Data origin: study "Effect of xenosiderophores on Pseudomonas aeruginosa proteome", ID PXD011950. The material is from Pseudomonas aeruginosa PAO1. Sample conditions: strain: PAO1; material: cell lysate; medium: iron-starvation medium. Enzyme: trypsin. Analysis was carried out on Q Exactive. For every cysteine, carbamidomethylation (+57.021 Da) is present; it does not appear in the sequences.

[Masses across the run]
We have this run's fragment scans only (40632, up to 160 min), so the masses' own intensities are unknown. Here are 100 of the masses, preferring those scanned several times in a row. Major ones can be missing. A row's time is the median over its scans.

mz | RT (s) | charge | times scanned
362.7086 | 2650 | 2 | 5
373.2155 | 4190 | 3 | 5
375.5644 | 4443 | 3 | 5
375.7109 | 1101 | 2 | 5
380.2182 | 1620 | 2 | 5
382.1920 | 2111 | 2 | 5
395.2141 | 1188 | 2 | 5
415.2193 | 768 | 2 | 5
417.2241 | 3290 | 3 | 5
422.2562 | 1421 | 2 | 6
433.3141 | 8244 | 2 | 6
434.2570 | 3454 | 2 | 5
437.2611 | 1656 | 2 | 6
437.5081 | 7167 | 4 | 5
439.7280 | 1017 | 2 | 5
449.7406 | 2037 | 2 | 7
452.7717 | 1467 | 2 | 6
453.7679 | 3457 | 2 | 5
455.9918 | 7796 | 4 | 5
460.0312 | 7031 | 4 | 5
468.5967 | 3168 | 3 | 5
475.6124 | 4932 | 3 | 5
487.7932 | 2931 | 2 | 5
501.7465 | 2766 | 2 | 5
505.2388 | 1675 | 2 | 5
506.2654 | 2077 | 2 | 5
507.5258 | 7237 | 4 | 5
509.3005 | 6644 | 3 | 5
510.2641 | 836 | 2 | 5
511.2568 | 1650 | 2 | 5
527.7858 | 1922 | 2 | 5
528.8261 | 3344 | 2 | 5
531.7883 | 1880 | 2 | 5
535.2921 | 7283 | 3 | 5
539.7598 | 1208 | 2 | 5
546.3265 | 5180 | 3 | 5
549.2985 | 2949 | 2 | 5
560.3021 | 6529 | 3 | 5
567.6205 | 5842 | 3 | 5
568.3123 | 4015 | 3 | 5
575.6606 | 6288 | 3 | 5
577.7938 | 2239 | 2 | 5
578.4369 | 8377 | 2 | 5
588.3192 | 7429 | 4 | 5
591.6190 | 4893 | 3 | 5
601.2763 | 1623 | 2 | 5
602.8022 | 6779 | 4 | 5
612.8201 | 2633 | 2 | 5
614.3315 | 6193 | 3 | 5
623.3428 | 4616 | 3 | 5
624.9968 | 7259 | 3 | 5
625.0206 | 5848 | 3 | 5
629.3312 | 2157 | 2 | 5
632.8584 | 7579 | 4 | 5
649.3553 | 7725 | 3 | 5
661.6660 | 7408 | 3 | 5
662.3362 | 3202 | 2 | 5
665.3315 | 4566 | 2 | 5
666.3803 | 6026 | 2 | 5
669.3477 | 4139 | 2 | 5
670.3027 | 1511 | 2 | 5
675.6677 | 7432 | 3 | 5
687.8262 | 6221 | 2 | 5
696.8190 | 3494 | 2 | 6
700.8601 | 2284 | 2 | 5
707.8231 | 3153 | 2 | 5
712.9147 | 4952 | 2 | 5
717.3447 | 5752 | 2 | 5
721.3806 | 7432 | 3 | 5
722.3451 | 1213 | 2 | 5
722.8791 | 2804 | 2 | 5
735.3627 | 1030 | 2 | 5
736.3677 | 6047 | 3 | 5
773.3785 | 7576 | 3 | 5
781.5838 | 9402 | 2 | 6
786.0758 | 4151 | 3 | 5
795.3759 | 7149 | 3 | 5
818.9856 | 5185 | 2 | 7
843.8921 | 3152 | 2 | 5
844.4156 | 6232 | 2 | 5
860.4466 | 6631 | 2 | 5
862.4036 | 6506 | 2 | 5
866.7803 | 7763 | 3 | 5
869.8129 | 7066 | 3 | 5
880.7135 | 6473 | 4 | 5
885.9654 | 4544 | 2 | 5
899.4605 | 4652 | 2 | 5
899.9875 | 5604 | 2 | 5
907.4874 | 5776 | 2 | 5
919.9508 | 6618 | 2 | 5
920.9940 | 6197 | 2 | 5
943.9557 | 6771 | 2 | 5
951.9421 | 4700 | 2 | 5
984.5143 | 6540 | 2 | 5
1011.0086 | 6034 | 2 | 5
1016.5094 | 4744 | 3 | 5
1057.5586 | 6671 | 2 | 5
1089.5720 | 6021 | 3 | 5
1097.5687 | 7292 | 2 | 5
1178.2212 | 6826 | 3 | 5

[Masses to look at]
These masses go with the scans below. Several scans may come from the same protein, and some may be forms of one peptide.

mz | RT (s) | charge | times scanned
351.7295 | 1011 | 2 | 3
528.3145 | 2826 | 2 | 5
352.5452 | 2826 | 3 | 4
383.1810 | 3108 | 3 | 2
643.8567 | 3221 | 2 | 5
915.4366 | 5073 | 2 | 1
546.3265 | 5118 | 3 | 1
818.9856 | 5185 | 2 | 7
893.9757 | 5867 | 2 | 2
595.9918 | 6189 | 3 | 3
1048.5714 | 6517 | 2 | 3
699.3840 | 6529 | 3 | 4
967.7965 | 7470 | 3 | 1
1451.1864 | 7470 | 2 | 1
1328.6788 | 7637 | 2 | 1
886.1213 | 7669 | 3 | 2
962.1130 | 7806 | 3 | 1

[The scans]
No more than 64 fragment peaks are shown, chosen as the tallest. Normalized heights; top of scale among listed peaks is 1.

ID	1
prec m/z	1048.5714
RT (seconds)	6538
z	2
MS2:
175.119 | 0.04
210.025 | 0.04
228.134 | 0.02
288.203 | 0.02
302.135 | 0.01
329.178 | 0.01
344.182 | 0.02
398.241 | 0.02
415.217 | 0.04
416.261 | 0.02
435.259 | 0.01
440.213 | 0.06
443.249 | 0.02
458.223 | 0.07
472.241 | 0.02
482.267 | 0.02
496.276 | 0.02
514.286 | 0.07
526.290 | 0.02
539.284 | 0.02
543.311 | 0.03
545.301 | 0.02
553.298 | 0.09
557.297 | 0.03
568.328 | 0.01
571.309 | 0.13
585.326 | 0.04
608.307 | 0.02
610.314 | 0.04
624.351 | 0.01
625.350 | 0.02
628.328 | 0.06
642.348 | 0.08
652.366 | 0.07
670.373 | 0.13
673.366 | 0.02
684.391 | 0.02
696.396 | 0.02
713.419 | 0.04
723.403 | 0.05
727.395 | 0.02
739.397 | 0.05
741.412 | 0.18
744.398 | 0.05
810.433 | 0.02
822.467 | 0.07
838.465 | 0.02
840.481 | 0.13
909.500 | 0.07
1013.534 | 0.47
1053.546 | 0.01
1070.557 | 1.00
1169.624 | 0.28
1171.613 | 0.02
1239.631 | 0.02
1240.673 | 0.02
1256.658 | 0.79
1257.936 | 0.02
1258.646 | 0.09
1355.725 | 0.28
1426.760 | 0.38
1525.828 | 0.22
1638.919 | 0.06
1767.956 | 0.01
Peak identities:
ion	m/z
y1 +R	175.119
y2 +L	288.203
y3 +Q	416.261
y4 +E	545.301
y5 +Q	673.366
y6 +A	744.398
y9 +PTA	1013.534
y10 +G	1070.557
y11 +V	1169.624
y12 +S	1256.658
y13 +V	1355.725
y14 +A	1426.760
y15 +V	1525.828
y16 +I	1638.919
y17 +E	1767.956
b3 +GVA	228.134
b4 +T	329.178
b5 +E	458.223
b6 +I	571.309
b7 +V	670.373
b8 +A	741.412
b9 +V	840.481
y12-17	1239.631
b5-18	440.213
b6-18	553.298
b7-18	652.366
b8-18	723.403
b9-18	822.467
b10-18	909.500
a6	543.311
a8	713.419
int. ATE	302.135
int. TEI	344.182
int. ATEI	415.217
int. TEIV	443.249
Putative peptide: GVATEIVAVSVGPTAAQEQLR, near certain
From: Electron transfer flavoprotein subunit beta (etfB, Q9HZP6)

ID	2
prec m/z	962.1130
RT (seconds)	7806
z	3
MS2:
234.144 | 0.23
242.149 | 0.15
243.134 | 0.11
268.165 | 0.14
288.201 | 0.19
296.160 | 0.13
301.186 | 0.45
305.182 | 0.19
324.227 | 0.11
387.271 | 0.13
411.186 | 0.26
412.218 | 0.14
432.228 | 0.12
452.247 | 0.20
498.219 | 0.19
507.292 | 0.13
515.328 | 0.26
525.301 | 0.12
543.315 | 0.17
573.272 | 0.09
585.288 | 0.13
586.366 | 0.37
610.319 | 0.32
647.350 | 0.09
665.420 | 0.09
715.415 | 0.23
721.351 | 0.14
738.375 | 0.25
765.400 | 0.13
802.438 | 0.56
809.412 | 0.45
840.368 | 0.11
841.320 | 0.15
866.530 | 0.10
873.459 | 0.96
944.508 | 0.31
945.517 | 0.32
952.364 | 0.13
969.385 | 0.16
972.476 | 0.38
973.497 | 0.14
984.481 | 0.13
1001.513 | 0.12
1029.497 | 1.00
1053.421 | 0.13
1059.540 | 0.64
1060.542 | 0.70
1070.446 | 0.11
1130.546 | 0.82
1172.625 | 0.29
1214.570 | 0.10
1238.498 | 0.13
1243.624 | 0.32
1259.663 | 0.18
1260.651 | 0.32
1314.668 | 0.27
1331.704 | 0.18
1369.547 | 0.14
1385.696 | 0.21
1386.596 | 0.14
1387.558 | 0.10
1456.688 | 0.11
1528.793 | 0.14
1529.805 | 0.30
Peak identities:
ion	m/z
y2 +SK	234.144
y3 +A	305.182
y4 +F	452.247
y6 +GT	610.319
y7 +Q	738.375
y8 +A	809.412
y9 +Y	972.476
y10 +G	1029.497
y11 +T	1130.546
y12 +L	1243.624
y13 +A	1314.668
y14 +A	1385.696
b3 +[-17.0265]-QAI	296.160
b4 +D	411.186
b5 +S	498.219
b8 +DNN	841.320
b9 +Q	969.385
b10 +T	1070.446
y7-17	721.351
b9-17	952.364
b10-17	1053.421
b12-17	1238.498
b13-17	1369.547
a3	268.165
Putative peptide: [-17.0265]-QAIDSDNNQTGQMLAALTGYAQGTFASK, very likely
From: Electron transfer flavoprotein subunit beta (etfB, Q9HZP6)

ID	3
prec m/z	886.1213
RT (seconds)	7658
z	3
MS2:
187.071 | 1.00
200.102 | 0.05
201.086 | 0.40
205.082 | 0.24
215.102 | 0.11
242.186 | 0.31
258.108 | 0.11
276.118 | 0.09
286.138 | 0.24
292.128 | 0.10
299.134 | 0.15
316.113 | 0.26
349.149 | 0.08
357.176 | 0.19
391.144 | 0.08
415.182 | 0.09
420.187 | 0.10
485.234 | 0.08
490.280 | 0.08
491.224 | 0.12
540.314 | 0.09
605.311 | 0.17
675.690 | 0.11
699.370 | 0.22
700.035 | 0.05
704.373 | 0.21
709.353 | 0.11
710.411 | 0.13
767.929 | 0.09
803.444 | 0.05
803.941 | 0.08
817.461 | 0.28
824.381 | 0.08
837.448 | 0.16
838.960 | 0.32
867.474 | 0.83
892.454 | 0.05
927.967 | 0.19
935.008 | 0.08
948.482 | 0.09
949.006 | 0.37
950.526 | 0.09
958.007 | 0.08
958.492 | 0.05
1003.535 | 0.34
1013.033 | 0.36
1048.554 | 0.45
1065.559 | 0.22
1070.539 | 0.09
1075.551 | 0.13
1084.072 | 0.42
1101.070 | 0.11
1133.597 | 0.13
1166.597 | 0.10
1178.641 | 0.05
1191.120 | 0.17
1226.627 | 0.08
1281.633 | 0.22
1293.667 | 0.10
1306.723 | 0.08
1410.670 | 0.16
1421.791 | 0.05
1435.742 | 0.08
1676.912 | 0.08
Peak identities:
ion	m/z
y2 +EG	205.082
y3 +A	276.118
y4 +D	391.144
b2 +LK	242.186
b5 +PSN	540.314
b8 +PAE	837.448
b9 +L	950.526
b10 +D	1065.559
b12 +KL	1306.723
b13^2 +L	710.411
b14^2 +D	767.929
b15^2 +A	803.444
b16 +A	1676.912
b16^2	838.960
b17^2 +G	867.474
b18^2 +Y	949.006
b19^2 +Q	1013.033
b20^2 +A	1048.554
b21^2 +A	1084.072
b22^2 +V	1133.597
b23^2 +D	1191.120
b24^2 +A	1226.627
y2-18	187.071
y3-18	258.108
b21-17^2	1075.551
int. QA	200.102
int. AE	201.086
int. VD	215.102
int. AVD	286.138
int. YQ	292.128
int. PSN	299.134
int. DAE	316.113
int. GYQ	349.149
int. AAVD	357.176
int. VDAE	415.182
int. AGYQ	420.187
b15^2 M+1	803.941
Putative peptide: LKPSNPAELDKLLDAAGYQAAVDAEG, near certain
From: Glycine cleavage system H protein 2 (gcvH2, Q9HTX6)

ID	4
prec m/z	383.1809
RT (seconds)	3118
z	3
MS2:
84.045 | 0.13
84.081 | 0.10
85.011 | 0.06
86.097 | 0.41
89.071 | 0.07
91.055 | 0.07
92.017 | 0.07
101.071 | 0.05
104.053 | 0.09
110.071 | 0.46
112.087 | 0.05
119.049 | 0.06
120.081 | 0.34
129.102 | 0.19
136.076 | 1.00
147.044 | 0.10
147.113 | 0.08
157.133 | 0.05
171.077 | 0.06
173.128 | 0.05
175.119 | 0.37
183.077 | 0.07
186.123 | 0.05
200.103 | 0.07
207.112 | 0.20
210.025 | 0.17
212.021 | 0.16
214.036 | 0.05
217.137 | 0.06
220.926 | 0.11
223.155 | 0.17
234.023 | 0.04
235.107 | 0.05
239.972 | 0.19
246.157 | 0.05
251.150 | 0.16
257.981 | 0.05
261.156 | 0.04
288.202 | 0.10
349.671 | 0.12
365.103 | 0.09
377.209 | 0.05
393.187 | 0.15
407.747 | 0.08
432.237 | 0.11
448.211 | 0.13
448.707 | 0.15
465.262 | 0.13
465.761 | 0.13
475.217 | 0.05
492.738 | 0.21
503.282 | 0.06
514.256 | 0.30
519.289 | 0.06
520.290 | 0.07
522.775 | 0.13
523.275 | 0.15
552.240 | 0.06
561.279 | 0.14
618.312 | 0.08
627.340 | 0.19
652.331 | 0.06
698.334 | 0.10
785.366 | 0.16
Peak identities:
ion	m/z
y1 +R	175.119
y2 +A	246.157
y3 +W	432.237
y4 +E	561.279
y5 +H	698.334
y5^2	349.671
y6 +S	785.366
y6^2	393.187
y8^2 +AQ	492.738
b2 +YA	235.107
y7-18^2	448.211
y7-17^2	448.707
a2	207.112
immonium E-18	84.045
immonium Q	101.071
immonium H	110.071
immonium R-17	112.087
immonium Y	136.076
Putative peptide: YAQSHEWAR, near certain
From: Glycine cleavage system H protein 2 (gcvH2, Q9HTX6)

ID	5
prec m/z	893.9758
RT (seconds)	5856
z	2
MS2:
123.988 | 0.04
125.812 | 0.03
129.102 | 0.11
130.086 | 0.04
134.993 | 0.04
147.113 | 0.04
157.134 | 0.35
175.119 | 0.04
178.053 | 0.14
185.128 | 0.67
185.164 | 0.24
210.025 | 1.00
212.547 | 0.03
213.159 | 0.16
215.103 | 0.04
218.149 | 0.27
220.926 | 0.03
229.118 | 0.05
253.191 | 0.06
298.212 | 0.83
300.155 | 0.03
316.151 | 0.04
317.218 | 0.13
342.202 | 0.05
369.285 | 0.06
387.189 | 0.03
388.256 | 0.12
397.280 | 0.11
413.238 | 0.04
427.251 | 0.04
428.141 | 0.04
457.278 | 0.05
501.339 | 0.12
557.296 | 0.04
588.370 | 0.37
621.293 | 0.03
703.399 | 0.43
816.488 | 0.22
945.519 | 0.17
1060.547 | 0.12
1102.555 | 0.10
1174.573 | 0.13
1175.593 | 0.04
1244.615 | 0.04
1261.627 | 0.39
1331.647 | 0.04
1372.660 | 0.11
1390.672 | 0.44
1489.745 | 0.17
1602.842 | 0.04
Peak identities:
ion	m/z
y1 +K	147.113
y2 +A	218.149
y3 +V	317.218
y4 +A	388.256
y5 +L	501.339
y6 +S	588.370
y7 +N[+0.9840]	703.399
y8 +L	816.488
y9 +E	945.519
y10 +D	1060.547
y12 +SN	1261.627
y13 +E	1390.672
y14 +V	1489.745
b2 +AI	185.128
b3 +L	298.212
b4 +V	397.280
y1-18	129.102
y1-17	130.086
y12-17	1244.615
y13-18	1372.660
a2	157.134
a4	369.285
int. LV-28	185.164
int. LV	213.159
int. VE	229.118
int. VES	316.151
int. LVE	342.202
int. N[+0.9840]SLA	387.189
Putative peptide: AILVESNDELN[+0.9840]SLAVAK, near certain
From: Electron transfer flavoprotein subunit beta (etfB, Q9HZP6)

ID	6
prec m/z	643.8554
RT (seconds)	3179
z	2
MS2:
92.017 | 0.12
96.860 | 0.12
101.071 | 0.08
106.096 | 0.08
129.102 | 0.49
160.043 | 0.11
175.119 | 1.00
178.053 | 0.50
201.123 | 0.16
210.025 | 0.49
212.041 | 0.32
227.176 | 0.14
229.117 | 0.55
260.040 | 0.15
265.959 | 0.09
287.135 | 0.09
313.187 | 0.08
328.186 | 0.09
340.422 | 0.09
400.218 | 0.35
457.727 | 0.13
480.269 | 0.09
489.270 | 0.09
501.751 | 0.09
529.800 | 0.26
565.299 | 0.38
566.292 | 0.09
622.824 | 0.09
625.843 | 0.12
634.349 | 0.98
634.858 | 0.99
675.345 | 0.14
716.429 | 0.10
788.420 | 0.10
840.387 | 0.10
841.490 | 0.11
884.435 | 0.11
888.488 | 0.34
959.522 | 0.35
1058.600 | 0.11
Peak identities:
ion	m/z
y1 +R	175.119
y4 +NVT	489.270
y6 +KV	716.429
y8 +GD	888.488
y9 +A	959.522
y9^2	480.269
y10 +V	1058.600
y10^2	529.800
b2 +VE	229.117
b3 +V	328.186
a2	201.123
p-18^2	634.858
int. VNV	313.187
int. GDKV	400.218
Putative peptide: VEVAGDKVNVTR, near certain
From: Electron transfer flavoprotein subunit beta (etfB, Q9HZP6)

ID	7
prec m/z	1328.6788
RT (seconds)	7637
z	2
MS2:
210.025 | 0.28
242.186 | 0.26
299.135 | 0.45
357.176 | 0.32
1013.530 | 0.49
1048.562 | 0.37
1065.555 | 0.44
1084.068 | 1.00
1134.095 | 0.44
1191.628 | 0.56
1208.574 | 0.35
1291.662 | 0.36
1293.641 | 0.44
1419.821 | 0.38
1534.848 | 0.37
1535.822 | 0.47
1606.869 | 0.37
The same neutral mass as scan 3, in a different charge state and at about the same time. Recurring here: that scan's b2, b10, b20^2 and b21^2.
Peak identities:
ion	m/z
b2 +LK	242.186
b10	1065.555
b13 +KLL	1419.821
b14 +D	1534.848
b20^2	1048.562
b21^2 +A	1084.068
int. PSN	299.135
int. AAVD	357.176
Putative peptide: LKPSNPAELDKLLDAAGYQAAVDAEG, toss-up
From: Glycine cleavage system H protein 2 (gcvH2, Q9HTX6), if the peptide is right

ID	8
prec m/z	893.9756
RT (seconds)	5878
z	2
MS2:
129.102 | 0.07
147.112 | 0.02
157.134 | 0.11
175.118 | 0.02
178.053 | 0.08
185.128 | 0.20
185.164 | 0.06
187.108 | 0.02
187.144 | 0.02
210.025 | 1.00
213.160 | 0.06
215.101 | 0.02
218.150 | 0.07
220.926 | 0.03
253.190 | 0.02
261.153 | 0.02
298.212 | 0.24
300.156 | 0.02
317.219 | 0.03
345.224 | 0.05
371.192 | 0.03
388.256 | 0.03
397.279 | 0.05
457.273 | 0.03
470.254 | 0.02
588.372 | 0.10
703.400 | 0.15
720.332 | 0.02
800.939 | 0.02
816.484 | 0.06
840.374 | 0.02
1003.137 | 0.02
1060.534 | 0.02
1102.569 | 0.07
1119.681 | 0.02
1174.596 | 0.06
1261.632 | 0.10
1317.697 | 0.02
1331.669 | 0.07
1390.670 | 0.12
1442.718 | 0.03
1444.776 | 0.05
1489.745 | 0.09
Same precursor as scan 5 and at about the same time. Shared peaks include that scan's y3, y4, y6, y7, y8, y12, y13 and y14.
Peak identities:
ion	m/z
y1 +K	147.112
y2 +A	218.150
y3 +V	317.219
y4 +A	388.256
y6 +SL	588.372
y7 +N[+0.9840]	703.400
y8 +L	816.484
y11 +NDE	1174.596
y12 +S	1261.632
y13 +E	1390.670
y14 +V	1489.745
b2 +AI	185.128
b3 +L	298.212
b4 +V	397.279
y1-18	129.102
a2	157.134
int. LV-28	185.164
int. LV	213.160
Putative peptide: AILVESNDELN[+0.9840]SLAVAK, near certain
From: Electron transfer flavoprotein subunit beta (etfB, Q9HZP6)

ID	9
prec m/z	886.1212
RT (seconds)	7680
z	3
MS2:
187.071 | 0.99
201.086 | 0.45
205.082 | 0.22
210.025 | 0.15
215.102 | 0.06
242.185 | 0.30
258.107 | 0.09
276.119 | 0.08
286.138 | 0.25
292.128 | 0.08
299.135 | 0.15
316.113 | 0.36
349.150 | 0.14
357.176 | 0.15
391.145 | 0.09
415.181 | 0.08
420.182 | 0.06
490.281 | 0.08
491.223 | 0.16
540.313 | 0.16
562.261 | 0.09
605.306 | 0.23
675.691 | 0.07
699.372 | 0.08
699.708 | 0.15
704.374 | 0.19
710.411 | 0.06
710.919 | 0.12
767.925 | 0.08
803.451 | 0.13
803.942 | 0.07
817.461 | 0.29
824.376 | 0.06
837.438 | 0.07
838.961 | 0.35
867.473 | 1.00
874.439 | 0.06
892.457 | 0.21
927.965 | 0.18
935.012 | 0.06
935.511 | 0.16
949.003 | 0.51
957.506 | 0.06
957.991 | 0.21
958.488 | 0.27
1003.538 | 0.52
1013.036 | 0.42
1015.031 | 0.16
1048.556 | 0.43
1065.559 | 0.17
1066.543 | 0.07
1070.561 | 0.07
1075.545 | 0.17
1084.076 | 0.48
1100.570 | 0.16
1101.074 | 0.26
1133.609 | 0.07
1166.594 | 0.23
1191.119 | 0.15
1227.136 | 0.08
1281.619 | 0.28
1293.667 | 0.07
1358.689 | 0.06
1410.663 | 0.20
Same precursor as scan 3 and at about the same time. Shared peaks include scan 3's b19^2, b20^2, b21^2, b22^2, b23^2, y2, y3 and y4.
Peak identities:
ion	m/z
y2 +EG	205.082
y3 +A	276.119
y4 +D	391.145
b2 +LK	242.185
b5 +PSN	540.313
b8 +PAE	837.438
b10 +LD	1065.559
b13^2 +KLL	710.411
b14^2 +D	767.925
b15^2 +A	803.451
b16^2 +A	838.961
b17^2 +G	867.473
b18^2 +Y	949.003
b19^2 +Q	1013.036
b20^2 +A	1048.556
b21^2 +A	1084.076
b22^2 +V	1133.609
b23^2 +D	1191.119
y2-18	187.071
y3-18	258.107
b21-17^2	1075.545
int. AE	201.086
int. VD	215.102
int. AVD	286.138
int. YQ	292.128
int. PSN	299.135
int. DAE	316.113
int. GYQ	349.150
int. AAVD	357.176
int. VDAE	415.181
Putative peptide: LKPSNPAELDKLLDAAGYQAAVDAEG, near certain
From: Glycine cleavage system H protein 2 (gcvH2, Q9HTX6)

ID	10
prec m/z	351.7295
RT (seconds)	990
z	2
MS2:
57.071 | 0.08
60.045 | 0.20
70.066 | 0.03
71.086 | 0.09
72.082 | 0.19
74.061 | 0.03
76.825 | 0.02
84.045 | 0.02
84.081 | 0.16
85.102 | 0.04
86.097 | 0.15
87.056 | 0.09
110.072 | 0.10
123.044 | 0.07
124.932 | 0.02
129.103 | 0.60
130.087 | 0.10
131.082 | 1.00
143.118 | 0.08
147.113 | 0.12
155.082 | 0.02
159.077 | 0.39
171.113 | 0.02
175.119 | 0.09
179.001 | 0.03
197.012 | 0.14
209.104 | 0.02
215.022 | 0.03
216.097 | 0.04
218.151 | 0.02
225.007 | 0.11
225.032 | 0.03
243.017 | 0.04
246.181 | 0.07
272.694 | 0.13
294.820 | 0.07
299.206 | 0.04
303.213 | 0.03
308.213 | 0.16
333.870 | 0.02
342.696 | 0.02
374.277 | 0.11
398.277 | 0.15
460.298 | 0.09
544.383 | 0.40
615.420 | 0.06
Peak identities:
ion	m/z
y1 +K	147.113
y2 +V	246.181
y3 +K	374.277
y5 +GI	544.383
y5^2	272.694
y6 +A	615.420
y6^2	308.213
b2 +SA	159.077
b3 +G	216.097
y1-18	129.103
y1-17	130.087
a1	60.045
a2	131.082
int. GI-28	143.118
int. GI	171.113
int. GIK	299.206
int. GIKV	398.277
immonium V	72.082
immonium K-17	84.081
immonium L/I	86.097
Putative peptide: SAGIKVK, near certain
From: Electron transfer flavoprotein subunit beta (etfB, Q9HZP6)

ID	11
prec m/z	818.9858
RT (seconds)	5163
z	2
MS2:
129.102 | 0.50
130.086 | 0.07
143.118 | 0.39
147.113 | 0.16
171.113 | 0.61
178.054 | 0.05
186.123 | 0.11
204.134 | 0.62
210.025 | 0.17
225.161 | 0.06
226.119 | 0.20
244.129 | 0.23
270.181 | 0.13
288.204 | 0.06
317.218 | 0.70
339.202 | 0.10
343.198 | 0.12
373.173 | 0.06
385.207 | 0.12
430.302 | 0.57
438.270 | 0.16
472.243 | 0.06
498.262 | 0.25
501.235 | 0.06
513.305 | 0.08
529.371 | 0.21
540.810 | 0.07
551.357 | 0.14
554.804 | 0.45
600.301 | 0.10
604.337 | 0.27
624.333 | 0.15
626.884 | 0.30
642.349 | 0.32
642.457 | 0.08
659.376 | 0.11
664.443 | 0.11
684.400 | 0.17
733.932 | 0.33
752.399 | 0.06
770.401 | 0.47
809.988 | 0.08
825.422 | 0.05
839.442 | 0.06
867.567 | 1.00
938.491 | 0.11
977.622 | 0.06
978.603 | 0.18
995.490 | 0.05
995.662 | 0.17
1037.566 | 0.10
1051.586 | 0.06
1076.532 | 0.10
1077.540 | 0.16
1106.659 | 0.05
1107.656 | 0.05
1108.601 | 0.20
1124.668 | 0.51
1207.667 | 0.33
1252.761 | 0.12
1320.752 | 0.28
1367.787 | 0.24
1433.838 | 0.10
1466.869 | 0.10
Peak identities:
ion	m/z
y1 +K	147.113
y2 +G	204.134
y3 +L	317.218
y4 +I	430.302
y5 +V	529.371
y6 +L	642.457
y8 +PQ	867.567
y10 +EQ	1124.668
y11 +K	1252.761
y11^2	626.884
y12 +D	1367.787
y12^2	684.400
y13 +V	1466.869
y13^2	733.932
b2 +AV	171.113
b3 +V	270.181
b4 +D	385.207
b5 +K	513.305
b6 +E	642.349
b7 +Q	770.401
b9^2 +PQ	498.262
b10 +L	1108.601
b10^2	554.804
b11 +V	1207.667
b11^2	604.337
b12 +I	1320.752
b13 +L	1433.838
y1-18	129.102
y1-17	130.086
y2-18	186.123
y9-17	978.603
y10-18	1106.659
b6-18	624.333
b7-18	752.399
a2	143.118
int. QP	226.119
int. DK	244.129
int. PQL	339.202
int. VDK	343.198
int. DKE	373.173
int. PQLV	438.270
int. VDKE	472.243
int. PQLVI	551.357
int. PQLVIL	664.443
y10-18 M+1	1107.656
Putative peptide: AVVDKEQPQLVILGK, near certain
From: Electron transfer flavoprotein subunit beta (etfB, Q9HZP6)

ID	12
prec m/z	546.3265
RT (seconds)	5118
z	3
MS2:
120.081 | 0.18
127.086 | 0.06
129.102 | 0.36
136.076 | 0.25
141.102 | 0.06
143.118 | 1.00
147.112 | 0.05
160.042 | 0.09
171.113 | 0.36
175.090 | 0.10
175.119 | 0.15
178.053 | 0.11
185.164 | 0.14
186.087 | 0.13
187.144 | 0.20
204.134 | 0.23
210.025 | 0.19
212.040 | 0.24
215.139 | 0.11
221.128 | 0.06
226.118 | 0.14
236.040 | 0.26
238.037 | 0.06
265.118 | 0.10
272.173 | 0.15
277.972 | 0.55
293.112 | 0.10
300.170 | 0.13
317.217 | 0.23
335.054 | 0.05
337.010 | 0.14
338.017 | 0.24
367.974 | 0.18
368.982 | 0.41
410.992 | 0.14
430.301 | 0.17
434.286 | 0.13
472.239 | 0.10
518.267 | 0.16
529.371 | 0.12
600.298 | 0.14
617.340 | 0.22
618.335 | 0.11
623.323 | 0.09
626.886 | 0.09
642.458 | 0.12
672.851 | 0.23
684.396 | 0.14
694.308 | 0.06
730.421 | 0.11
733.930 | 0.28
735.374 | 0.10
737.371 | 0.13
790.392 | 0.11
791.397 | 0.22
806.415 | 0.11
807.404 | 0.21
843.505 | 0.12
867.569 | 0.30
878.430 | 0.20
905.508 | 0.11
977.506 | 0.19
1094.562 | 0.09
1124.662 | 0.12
The same neutral mass as scan 11, at another charge. The peaks in common include scan 11's y4, y5, y6, y8, y10, y11^2, y12^2 and y13^2.
Peak identities:
ion	m/z
y1 +K	147.112
y2 +G	204.134
y3 +L	317.217
y4 +I	430.301
y5 +V	529.371
y6 +L	642.458
y8 +PQ	867.569
y8^2	434.286
y10 +EQ	1124.662
y11^2 +K	626.886
y12^2 +D	684.396
y13^2 +V	733.930
b2 +AV	171.113
y1-18	129.102
b9-18	977.506
a2	143.118
int. VDKE	472.239
Putative peptide: AVVDKEQPQLVILGK, near certain
From: Electron transfer flavoprotein subunit beta (etfB, Q9HZP6)

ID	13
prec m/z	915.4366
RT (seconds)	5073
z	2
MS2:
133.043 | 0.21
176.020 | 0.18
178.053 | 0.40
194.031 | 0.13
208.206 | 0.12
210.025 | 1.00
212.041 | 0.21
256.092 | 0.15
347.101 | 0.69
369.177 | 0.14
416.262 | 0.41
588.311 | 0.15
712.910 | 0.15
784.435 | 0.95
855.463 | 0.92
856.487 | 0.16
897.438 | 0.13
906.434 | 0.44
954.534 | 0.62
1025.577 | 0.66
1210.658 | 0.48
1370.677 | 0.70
Peak identities:
ion	m/z
y4	416.262
y6 +GD	588.311
y8 +PV	784.435
y9 +A	855.463
y10 +V	954.534
y11 +A	1025.577
y13 +GQ	1210.658
y14 +C	1370.677
b3 +DAC	347.101
p-18^2	906.434
int. PVGD	369.177
immonium C(cam)	133.043
Putative peptide: DACICGQAVAPVGDGIAR, near certain
From: SUI1 domain-containing protein (PA4840, Q9HUX0)

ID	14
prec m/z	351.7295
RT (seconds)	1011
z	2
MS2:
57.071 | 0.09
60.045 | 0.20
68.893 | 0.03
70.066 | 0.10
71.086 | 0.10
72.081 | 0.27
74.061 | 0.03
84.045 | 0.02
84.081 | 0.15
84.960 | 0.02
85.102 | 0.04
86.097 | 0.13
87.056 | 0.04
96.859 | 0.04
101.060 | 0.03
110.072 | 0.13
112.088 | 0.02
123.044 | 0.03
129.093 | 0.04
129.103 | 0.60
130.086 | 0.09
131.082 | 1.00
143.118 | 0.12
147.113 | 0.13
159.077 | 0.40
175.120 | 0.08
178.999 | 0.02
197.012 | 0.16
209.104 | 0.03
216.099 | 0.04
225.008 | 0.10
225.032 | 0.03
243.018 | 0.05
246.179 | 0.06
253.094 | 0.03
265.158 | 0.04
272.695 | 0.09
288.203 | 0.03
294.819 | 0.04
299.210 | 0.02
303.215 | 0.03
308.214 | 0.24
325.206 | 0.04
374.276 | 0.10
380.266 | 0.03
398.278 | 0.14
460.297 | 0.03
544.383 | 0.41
Same precursor as scan 10 and at about the same time. Shared peaks include that scan's b2, b3, y1, y2, y3, y5, y5^2 and y6^2.
Peak identities:
ion	m/z
y1 +K	147.113
y2 +V	246.179
y3 +K	374.276
y5 +GI	544.383
y5^2	272.695
y6^2 +A	308.214
b2 +SA	159.077
b3 +G	216.099
y1-18	129.103
y1-17	130.086
a1	60.045
a2	131.082
int. GIK	299.210
int. GIKV	398.278
immonium V	72.081
immonium K-17	84.081
immonium L/I	86.097
Putative peptide: SAGIKVK, near certain
From: Electron transfer flavoprotein subunit beta (etfB, Q9HZP6)

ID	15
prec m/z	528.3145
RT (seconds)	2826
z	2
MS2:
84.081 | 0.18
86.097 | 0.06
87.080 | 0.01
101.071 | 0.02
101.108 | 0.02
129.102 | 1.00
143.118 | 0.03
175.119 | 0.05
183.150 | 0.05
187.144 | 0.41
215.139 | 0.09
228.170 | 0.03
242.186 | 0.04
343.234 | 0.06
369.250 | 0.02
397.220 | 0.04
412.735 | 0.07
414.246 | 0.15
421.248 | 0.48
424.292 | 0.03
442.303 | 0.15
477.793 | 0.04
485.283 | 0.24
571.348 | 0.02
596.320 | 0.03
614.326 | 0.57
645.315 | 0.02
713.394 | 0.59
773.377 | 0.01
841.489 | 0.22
Peak identities:
ion	m/z
y1 +R	175.119
y4 +PAA	414.246
y5 +A	485.283
y6 +E	614.326
y7 +V	713.394
y8 +K	841.489
y8^2	421.248
y9^2 +L	477.793
b2 +TL	215.139
b3 +K	343.234
b4 +V	442.303
b5 +E	571.348
y4-17	397.220
y6-18	596.320
y8-17^2	412.735
b4-18	424.292
a2	187.144
int. KV	228.170
int. LK	242.186
immonium K-17	84.081
immonium L/I	86.097
immonium K	101.108
Putative peptide: TLKVEAPAAR, near certain
From: Electron transfer flavoprotein subunit beta (etfB, Q9HZP6)

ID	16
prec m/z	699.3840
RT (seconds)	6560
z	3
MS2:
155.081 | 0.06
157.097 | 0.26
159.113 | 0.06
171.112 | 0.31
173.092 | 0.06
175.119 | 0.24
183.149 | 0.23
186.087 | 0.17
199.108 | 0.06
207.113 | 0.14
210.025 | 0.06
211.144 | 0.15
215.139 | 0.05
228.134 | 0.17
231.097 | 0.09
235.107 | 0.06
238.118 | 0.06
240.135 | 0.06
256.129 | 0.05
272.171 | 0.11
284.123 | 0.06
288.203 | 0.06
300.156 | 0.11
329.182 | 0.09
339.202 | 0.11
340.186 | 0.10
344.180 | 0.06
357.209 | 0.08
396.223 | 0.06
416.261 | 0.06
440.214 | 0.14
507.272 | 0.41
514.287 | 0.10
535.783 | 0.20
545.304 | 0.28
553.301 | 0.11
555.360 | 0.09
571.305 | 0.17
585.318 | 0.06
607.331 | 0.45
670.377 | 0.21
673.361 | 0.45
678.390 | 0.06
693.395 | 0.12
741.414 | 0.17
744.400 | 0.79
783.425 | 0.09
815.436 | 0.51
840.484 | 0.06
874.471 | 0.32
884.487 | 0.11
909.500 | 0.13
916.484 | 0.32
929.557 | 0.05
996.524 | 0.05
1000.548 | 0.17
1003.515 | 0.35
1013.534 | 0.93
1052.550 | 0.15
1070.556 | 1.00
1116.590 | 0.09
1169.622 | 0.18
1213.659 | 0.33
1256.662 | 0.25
The same neutral mass as scan 1, in a different charge state and at about the same time. Recurring here: that scan's y3, y4, y5, y6, y9, y10, y11 and y12.
Peak identities:
ion	m/z
y1 +R	175.119
y2 +L	288.203
y3 +Q	416.261
y4 +E	545.304
y5 +Q	673.361
y6 +A	744.400
y7 +A	815.436
y8 +T	916.484
y9 +P	1013.534
y9^2	507.272
y10 +G	1070.556
y10^2	535.783
y11 +V	1169.622
y11^2	585.318
y12 +S	1256.662
y17^2	884.487
b2 +GV	157.097
b3 +A	228.134
b4 +T	329.182
b6 +EI	571.305
b7 +V	670.377
b8 +A	741.414
b9 +V	840.484
y10-18	1052.550
b5-18	440.214
b6-18	553.301
b10-18	909.500
int. GP	155.081
int. VA	171.112
int. AT	173.092
int. PT	199.108
int. TE	231.097
int. GPT-18	238.118
int. GPT	256.129
int. TEI	344.180
Putative peptide: GVATEIVAVSVGPTAAQEQLR, near certain
From: Electron transfer flavoprotein subunit beta (etfB, Q9HZP6)

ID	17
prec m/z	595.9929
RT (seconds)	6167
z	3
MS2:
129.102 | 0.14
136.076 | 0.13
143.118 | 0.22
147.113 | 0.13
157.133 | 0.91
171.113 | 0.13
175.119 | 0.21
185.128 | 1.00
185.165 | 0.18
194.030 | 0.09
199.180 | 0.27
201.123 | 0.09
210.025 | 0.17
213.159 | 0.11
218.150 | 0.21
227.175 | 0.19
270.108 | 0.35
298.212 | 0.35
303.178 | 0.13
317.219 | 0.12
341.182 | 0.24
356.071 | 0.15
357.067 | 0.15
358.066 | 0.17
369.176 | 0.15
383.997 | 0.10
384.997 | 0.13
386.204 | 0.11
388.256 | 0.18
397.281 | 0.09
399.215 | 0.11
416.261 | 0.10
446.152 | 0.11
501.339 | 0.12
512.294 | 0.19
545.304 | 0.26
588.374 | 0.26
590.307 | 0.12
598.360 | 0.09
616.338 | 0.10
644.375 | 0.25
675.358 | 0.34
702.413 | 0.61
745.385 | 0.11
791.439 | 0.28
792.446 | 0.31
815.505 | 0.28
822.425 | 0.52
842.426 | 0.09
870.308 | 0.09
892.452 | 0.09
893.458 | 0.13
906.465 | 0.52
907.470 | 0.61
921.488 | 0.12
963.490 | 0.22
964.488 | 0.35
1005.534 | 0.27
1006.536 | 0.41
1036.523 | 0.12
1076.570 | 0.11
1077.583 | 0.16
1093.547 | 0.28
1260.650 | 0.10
Compared with scan 8, this peptide measures about 0.98 Da lighter. Shared peaks include scan 8's b2, b3, b4, y1, y2, y3, y4 and y6. Moved by the same mass: that scan's y7 to 702.413, y8 to 815.505, y12 to 1260.650.
Peak identities:
ion	m/z
y1 +K	147.113
y2 +A	218.150
y3 +V	317.219
y4 +A	388.256
y5 +L	501.339
y6 +S	588.374
y7 +N	702.413
y8 +L	815.505
y12	1260.650
b2 +AI	185.128
b3 +L	298.212
b4 +V	397.281
b8	842.426
y1-18	129.102
y2-17	201.123
a2	157.133
int. NSLA	386.204
int. ESND	446.152
Putative peptide: AILVESNDELNSLAVAK, near certain
From: Electron transfer flavoprotein subunit beta (etfB, Q9HZP6)

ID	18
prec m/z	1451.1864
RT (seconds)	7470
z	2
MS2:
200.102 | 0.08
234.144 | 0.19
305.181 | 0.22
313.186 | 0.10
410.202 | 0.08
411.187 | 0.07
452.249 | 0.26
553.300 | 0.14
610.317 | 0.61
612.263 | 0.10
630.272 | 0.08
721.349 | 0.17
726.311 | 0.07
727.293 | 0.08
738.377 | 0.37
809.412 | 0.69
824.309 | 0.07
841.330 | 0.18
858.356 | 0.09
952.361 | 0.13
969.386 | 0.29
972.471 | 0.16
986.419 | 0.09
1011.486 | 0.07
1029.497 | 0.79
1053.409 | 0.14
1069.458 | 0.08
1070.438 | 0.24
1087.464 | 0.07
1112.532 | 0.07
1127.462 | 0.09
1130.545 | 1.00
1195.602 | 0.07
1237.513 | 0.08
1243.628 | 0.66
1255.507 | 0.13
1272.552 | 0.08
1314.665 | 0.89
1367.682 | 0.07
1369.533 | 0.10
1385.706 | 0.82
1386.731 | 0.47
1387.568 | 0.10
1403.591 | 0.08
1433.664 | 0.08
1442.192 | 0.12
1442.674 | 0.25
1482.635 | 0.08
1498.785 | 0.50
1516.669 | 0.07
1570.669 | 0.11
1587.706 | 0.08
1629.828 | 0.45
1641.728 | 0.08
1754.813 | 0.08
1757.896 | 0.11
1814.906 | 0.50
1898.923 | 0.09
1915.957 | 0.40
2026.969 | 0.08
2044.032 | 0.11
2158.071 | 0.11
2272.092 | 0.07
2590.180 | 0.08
Against scan 2, the neutral mass is about 17.04 Da heavier. The peaks in common include that scan's y7, y8, y9, y10, y11, y12, y13 and y14. Moved by the same mass: that scan's b8 to 858.356, b9 to 986.419, b10 to 1087.464.
Peak identities:
ion	m/z
y2 +SK	234.144
y3 +A	305.181
y4 +F	452.249
y5 +T	553.300
y6 +G	610.317
y7 +Q	738.377
y8 +A	809.412
y9 +Y	972.471
y10 +G	1029.497
y11 +T	1130.545
y12 +L	1243.628
y13 +A	1314.665
y14 +A	1385.706
y15 +L	1498.785
y16 +M	1629.828
y17 +Q	1757.896
y18 +G	1814.906
y19 +T	1915.957
y21 +NQ	2158.071
y22 +N	2272.092
b2 +QA	200.102
b3 +I	313.186
b6 +DSD	630.272
b8 +NN	858.356
b9 +Q	986.419
b10 +T	1087.464
b12 +GQ	1272.552
b13 +M	1403.591
b14 +L	1516.669
b15 +A	1587.706
y7-17	721.349
y10-18	1011.486
y11-18	1112.532
y14-18	1367.682
y19-17	1898.923
y20-17	2026.969
b4-18	410.202
b4-17	411.187
b6-18	612.263
b7-18	726.311
b7-17	727.293
b8-17	841.330
b9-17	969.386
b10-18	1069.458
b10-17	1070.438
b11-17	1127.462
b12-17	1255.507
b15-17	1570.669
b16-17	1641.728
b17-17	1754.813
p-18^2	1442.192
p-17^2	1442.674
Putative peptide: QAIDSDNNQTGQMLAALTGYAQGTFASK, near certain
From: Electron transfer flavoprotein subunit beta (etfB, Q9HZP6)

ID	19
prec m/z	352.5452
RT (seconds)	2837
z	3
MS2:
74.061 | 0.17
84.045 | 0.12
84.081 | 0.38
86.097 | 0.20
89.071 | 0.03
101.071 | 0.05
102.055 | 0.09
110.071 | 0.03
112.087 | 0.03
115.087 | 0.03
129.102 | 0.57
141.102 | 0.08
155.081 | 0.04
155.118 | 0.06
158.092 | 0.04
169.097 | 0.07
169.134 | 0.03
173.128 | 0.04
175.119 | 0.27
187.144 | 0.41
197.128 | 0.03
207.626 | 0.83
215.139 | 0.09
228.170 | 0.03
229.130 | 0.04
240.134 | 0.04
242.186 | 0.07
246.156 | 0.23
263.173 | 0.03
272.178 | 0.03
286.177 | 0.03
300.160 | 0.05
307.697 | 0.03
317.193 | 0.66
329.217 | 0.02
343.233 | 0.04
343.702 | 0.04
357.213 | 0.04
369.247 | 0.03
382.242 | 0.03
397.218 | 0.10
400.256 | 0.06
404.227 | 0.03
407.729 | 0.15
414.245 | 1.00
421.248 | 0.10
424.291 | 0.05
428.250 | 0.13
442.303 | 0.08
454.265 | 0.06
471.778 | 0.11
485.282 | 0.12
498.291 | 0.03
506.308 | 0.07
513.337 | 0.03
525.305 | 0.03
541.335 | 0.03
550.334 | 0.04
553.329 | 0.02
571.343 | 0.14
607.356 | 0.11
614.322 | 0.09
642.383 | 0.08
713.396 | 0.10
Same neutral mass as scan 15, in a different charge state and at about the same time. Recurring here: that scan's b4, b5, y1, y4, y5, y6, y7 and y8^2.
Peak identities:
ion	m/z
y1 +R	175.119
y2 +A	246.156
y3 +A	317.193
y4 +P	414.245
y4^2	207.626
y5 +A	485.282
y6 +E	614.322
y7 +V	713.396
y8^2 +K	421.248
b2 +TL	215.139
b3 +K	343.233
b4 +V	442.303
b5 +E	571.343
b5^2	286.177
b6 +A	642.383
y1-17	158.092
y2-17	229.130
y4-17	397.218
b2-18	197.128
b4-18	424.291
b5-18	553.329
a1	74.061
a2	187.144
int. AP-28	141.102
int. AP	169.097
int. KV	228.170
int. APA	240.134
int. LK	242.186
int. KVE	357.213
int. KVEA	428.250
immonium E-18	84.045
immonium K-17	84.081
immonium L/I	86.097
immonium E	102.055
immonium R-17	112.087
Putative peptide: TLKVEAPAAR, near certain
From: Electron transfer flavoprotein subunit beta (etfB, Q9HZP6)

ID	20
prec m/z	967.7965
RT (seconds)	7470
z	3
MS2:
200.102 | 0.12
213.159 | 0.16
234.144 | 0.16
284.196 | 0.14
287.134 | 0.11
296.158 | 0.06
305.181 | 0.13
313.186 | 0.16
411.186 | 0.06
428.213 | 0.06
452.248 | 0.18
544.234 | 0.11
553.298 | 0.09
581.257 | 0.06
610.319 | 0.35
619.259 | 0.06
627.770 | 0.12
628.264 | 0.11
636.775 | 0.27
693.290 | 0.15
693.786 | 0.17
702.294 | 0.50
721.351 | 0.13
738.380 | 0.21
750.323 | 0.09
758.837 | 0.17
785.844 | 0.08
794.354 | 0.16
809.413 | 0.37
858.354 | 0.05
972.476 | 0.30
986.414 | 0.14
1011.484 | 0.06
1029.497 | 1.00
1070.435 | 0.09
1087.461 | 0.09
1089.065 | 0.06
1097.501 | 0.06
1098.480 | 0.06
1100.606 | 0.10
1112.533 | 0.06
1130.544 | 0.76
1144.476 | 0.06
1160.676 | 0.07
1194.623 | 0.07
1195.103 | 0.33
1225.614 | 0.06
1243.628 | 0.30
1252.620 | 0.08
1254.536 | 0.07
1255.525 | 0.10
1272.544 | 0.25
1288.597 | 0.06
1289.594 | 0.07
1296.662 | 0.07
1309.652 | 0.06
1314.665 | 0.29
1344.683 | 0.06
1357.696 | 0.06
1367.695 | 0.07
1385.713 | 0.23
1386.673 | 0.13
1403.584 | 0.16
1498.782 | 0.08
Same neutral mass as scan 18, in a different charge state and at about the same time. Recurring here: that scan's y8, y9, y10, y11, y12, y13, y14 and y15.
Peak identities:
ion	m/z
y2 +SK	234.144
y3 +A	305.181
y4 +F	452.248
y5 +T	553.298
y6 +G	610.319
y7 +Q	738.380
y8 +A	809.413
y9 +Y	972.476
y10 +G	1029.497
y11 +T	1130.544
y12 +L	1243.628
y13 +A	1314.665
y14 +A	1385.713
y15 +L	1498.782
b2 +QA	200.102
b3 +I	313.186
b4 +D	428.213
b8	858.354
b9 +Q	986.414
b10 +T	1087.461
b11 +G	1144.476
b12 +Q	1272.544
b13 +M	1403.584
y7-17	721.351
y10-18	1011.484
y11-18	1112.533
y12-18	1225.614
y13-18	1296.662
y14-18	1367.695
b3-17	296.158
b4-17	411.186
b10-17	1070.435
b12-18	1254.536
b12-17	1255.525
int. QTG	287.134
Putative peptide: QAIDSDNNQTGQMLAALTGYAQGTFASK, near certain
From: Electron transfer flavoprotein subunit beta (etfB, Q9HZP6)

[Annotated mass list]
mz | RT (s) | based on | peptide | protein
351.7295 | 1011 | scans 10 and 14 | SAGIKVK | etfB
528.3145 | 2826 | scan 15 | TLKVEAPAAR | etfB
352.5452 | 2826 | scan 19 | TLKVEAPAAR | etfB
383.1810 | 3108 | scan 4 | YAQSHEWAR | gcvH2
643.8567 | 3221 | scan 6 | VEVAGDKVNVTR | etfB
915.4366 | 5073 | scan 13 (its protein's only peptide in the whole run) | DACICGQAVAPVGDGIAR | SUI1 domain-containing protein (Q9HUX0) (rests on one peptide)
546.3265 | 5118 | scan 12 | AVVDKEQPQLVILGK | etfB
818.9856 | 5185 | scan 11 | AVVDKEQPQLVILGK | etfB
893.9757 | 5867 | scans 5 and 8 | AILVESNDELN[+0.9840]SLAVAK | etfB
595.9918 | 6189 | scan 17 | AILVESNDELNSLAVAK | etfB
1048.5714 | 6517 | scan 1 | GVATEIVAVSVGPTAAQEQLR | etfB
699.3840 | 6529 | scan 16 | GVATEIVAVSVGPTAAQEQLR | etfB
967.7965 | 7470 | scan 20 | QAIDSDNNQTGQMLAALTGYAQGTFASK | etfB
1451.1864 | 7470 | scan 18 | QAIDSDNNQTGQMLAALTGYAQGTFASK | etfB
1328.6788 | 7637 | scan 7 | LKPSNPAELDKLLDAAGYQAAVDAEG (uncertain) | gcvH2, if the peptide is right
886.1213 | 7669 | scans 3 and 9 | LKPSNPAELDKLLDAAGYQAAVDAEG | gcvH2
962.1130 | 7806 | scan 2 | [-17.0265]-QAIDSDNNQTGQMLAALTGYAQGTFASK | etfB

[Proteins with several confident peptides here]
- Scans 1, 2, 5, 6, 8, 10, 11, 12, 14, 15, 16, 17, 18, 19 and 20: 7 peptides of Electron transfer flavoprotein subunit beta (etfB, Q9HZP6). These scans cover residues 53-73, 83-99, 103-157 and 217-233 of its 249 residues.
- Scans 3, 4 and 9: 2 peptides of Glycine cleavage system H protein 2 (gcvH2, Q9HTX6). These scans cover residues 10-18 and 104-129 of its 129 residues. Scan 7 may belong here too.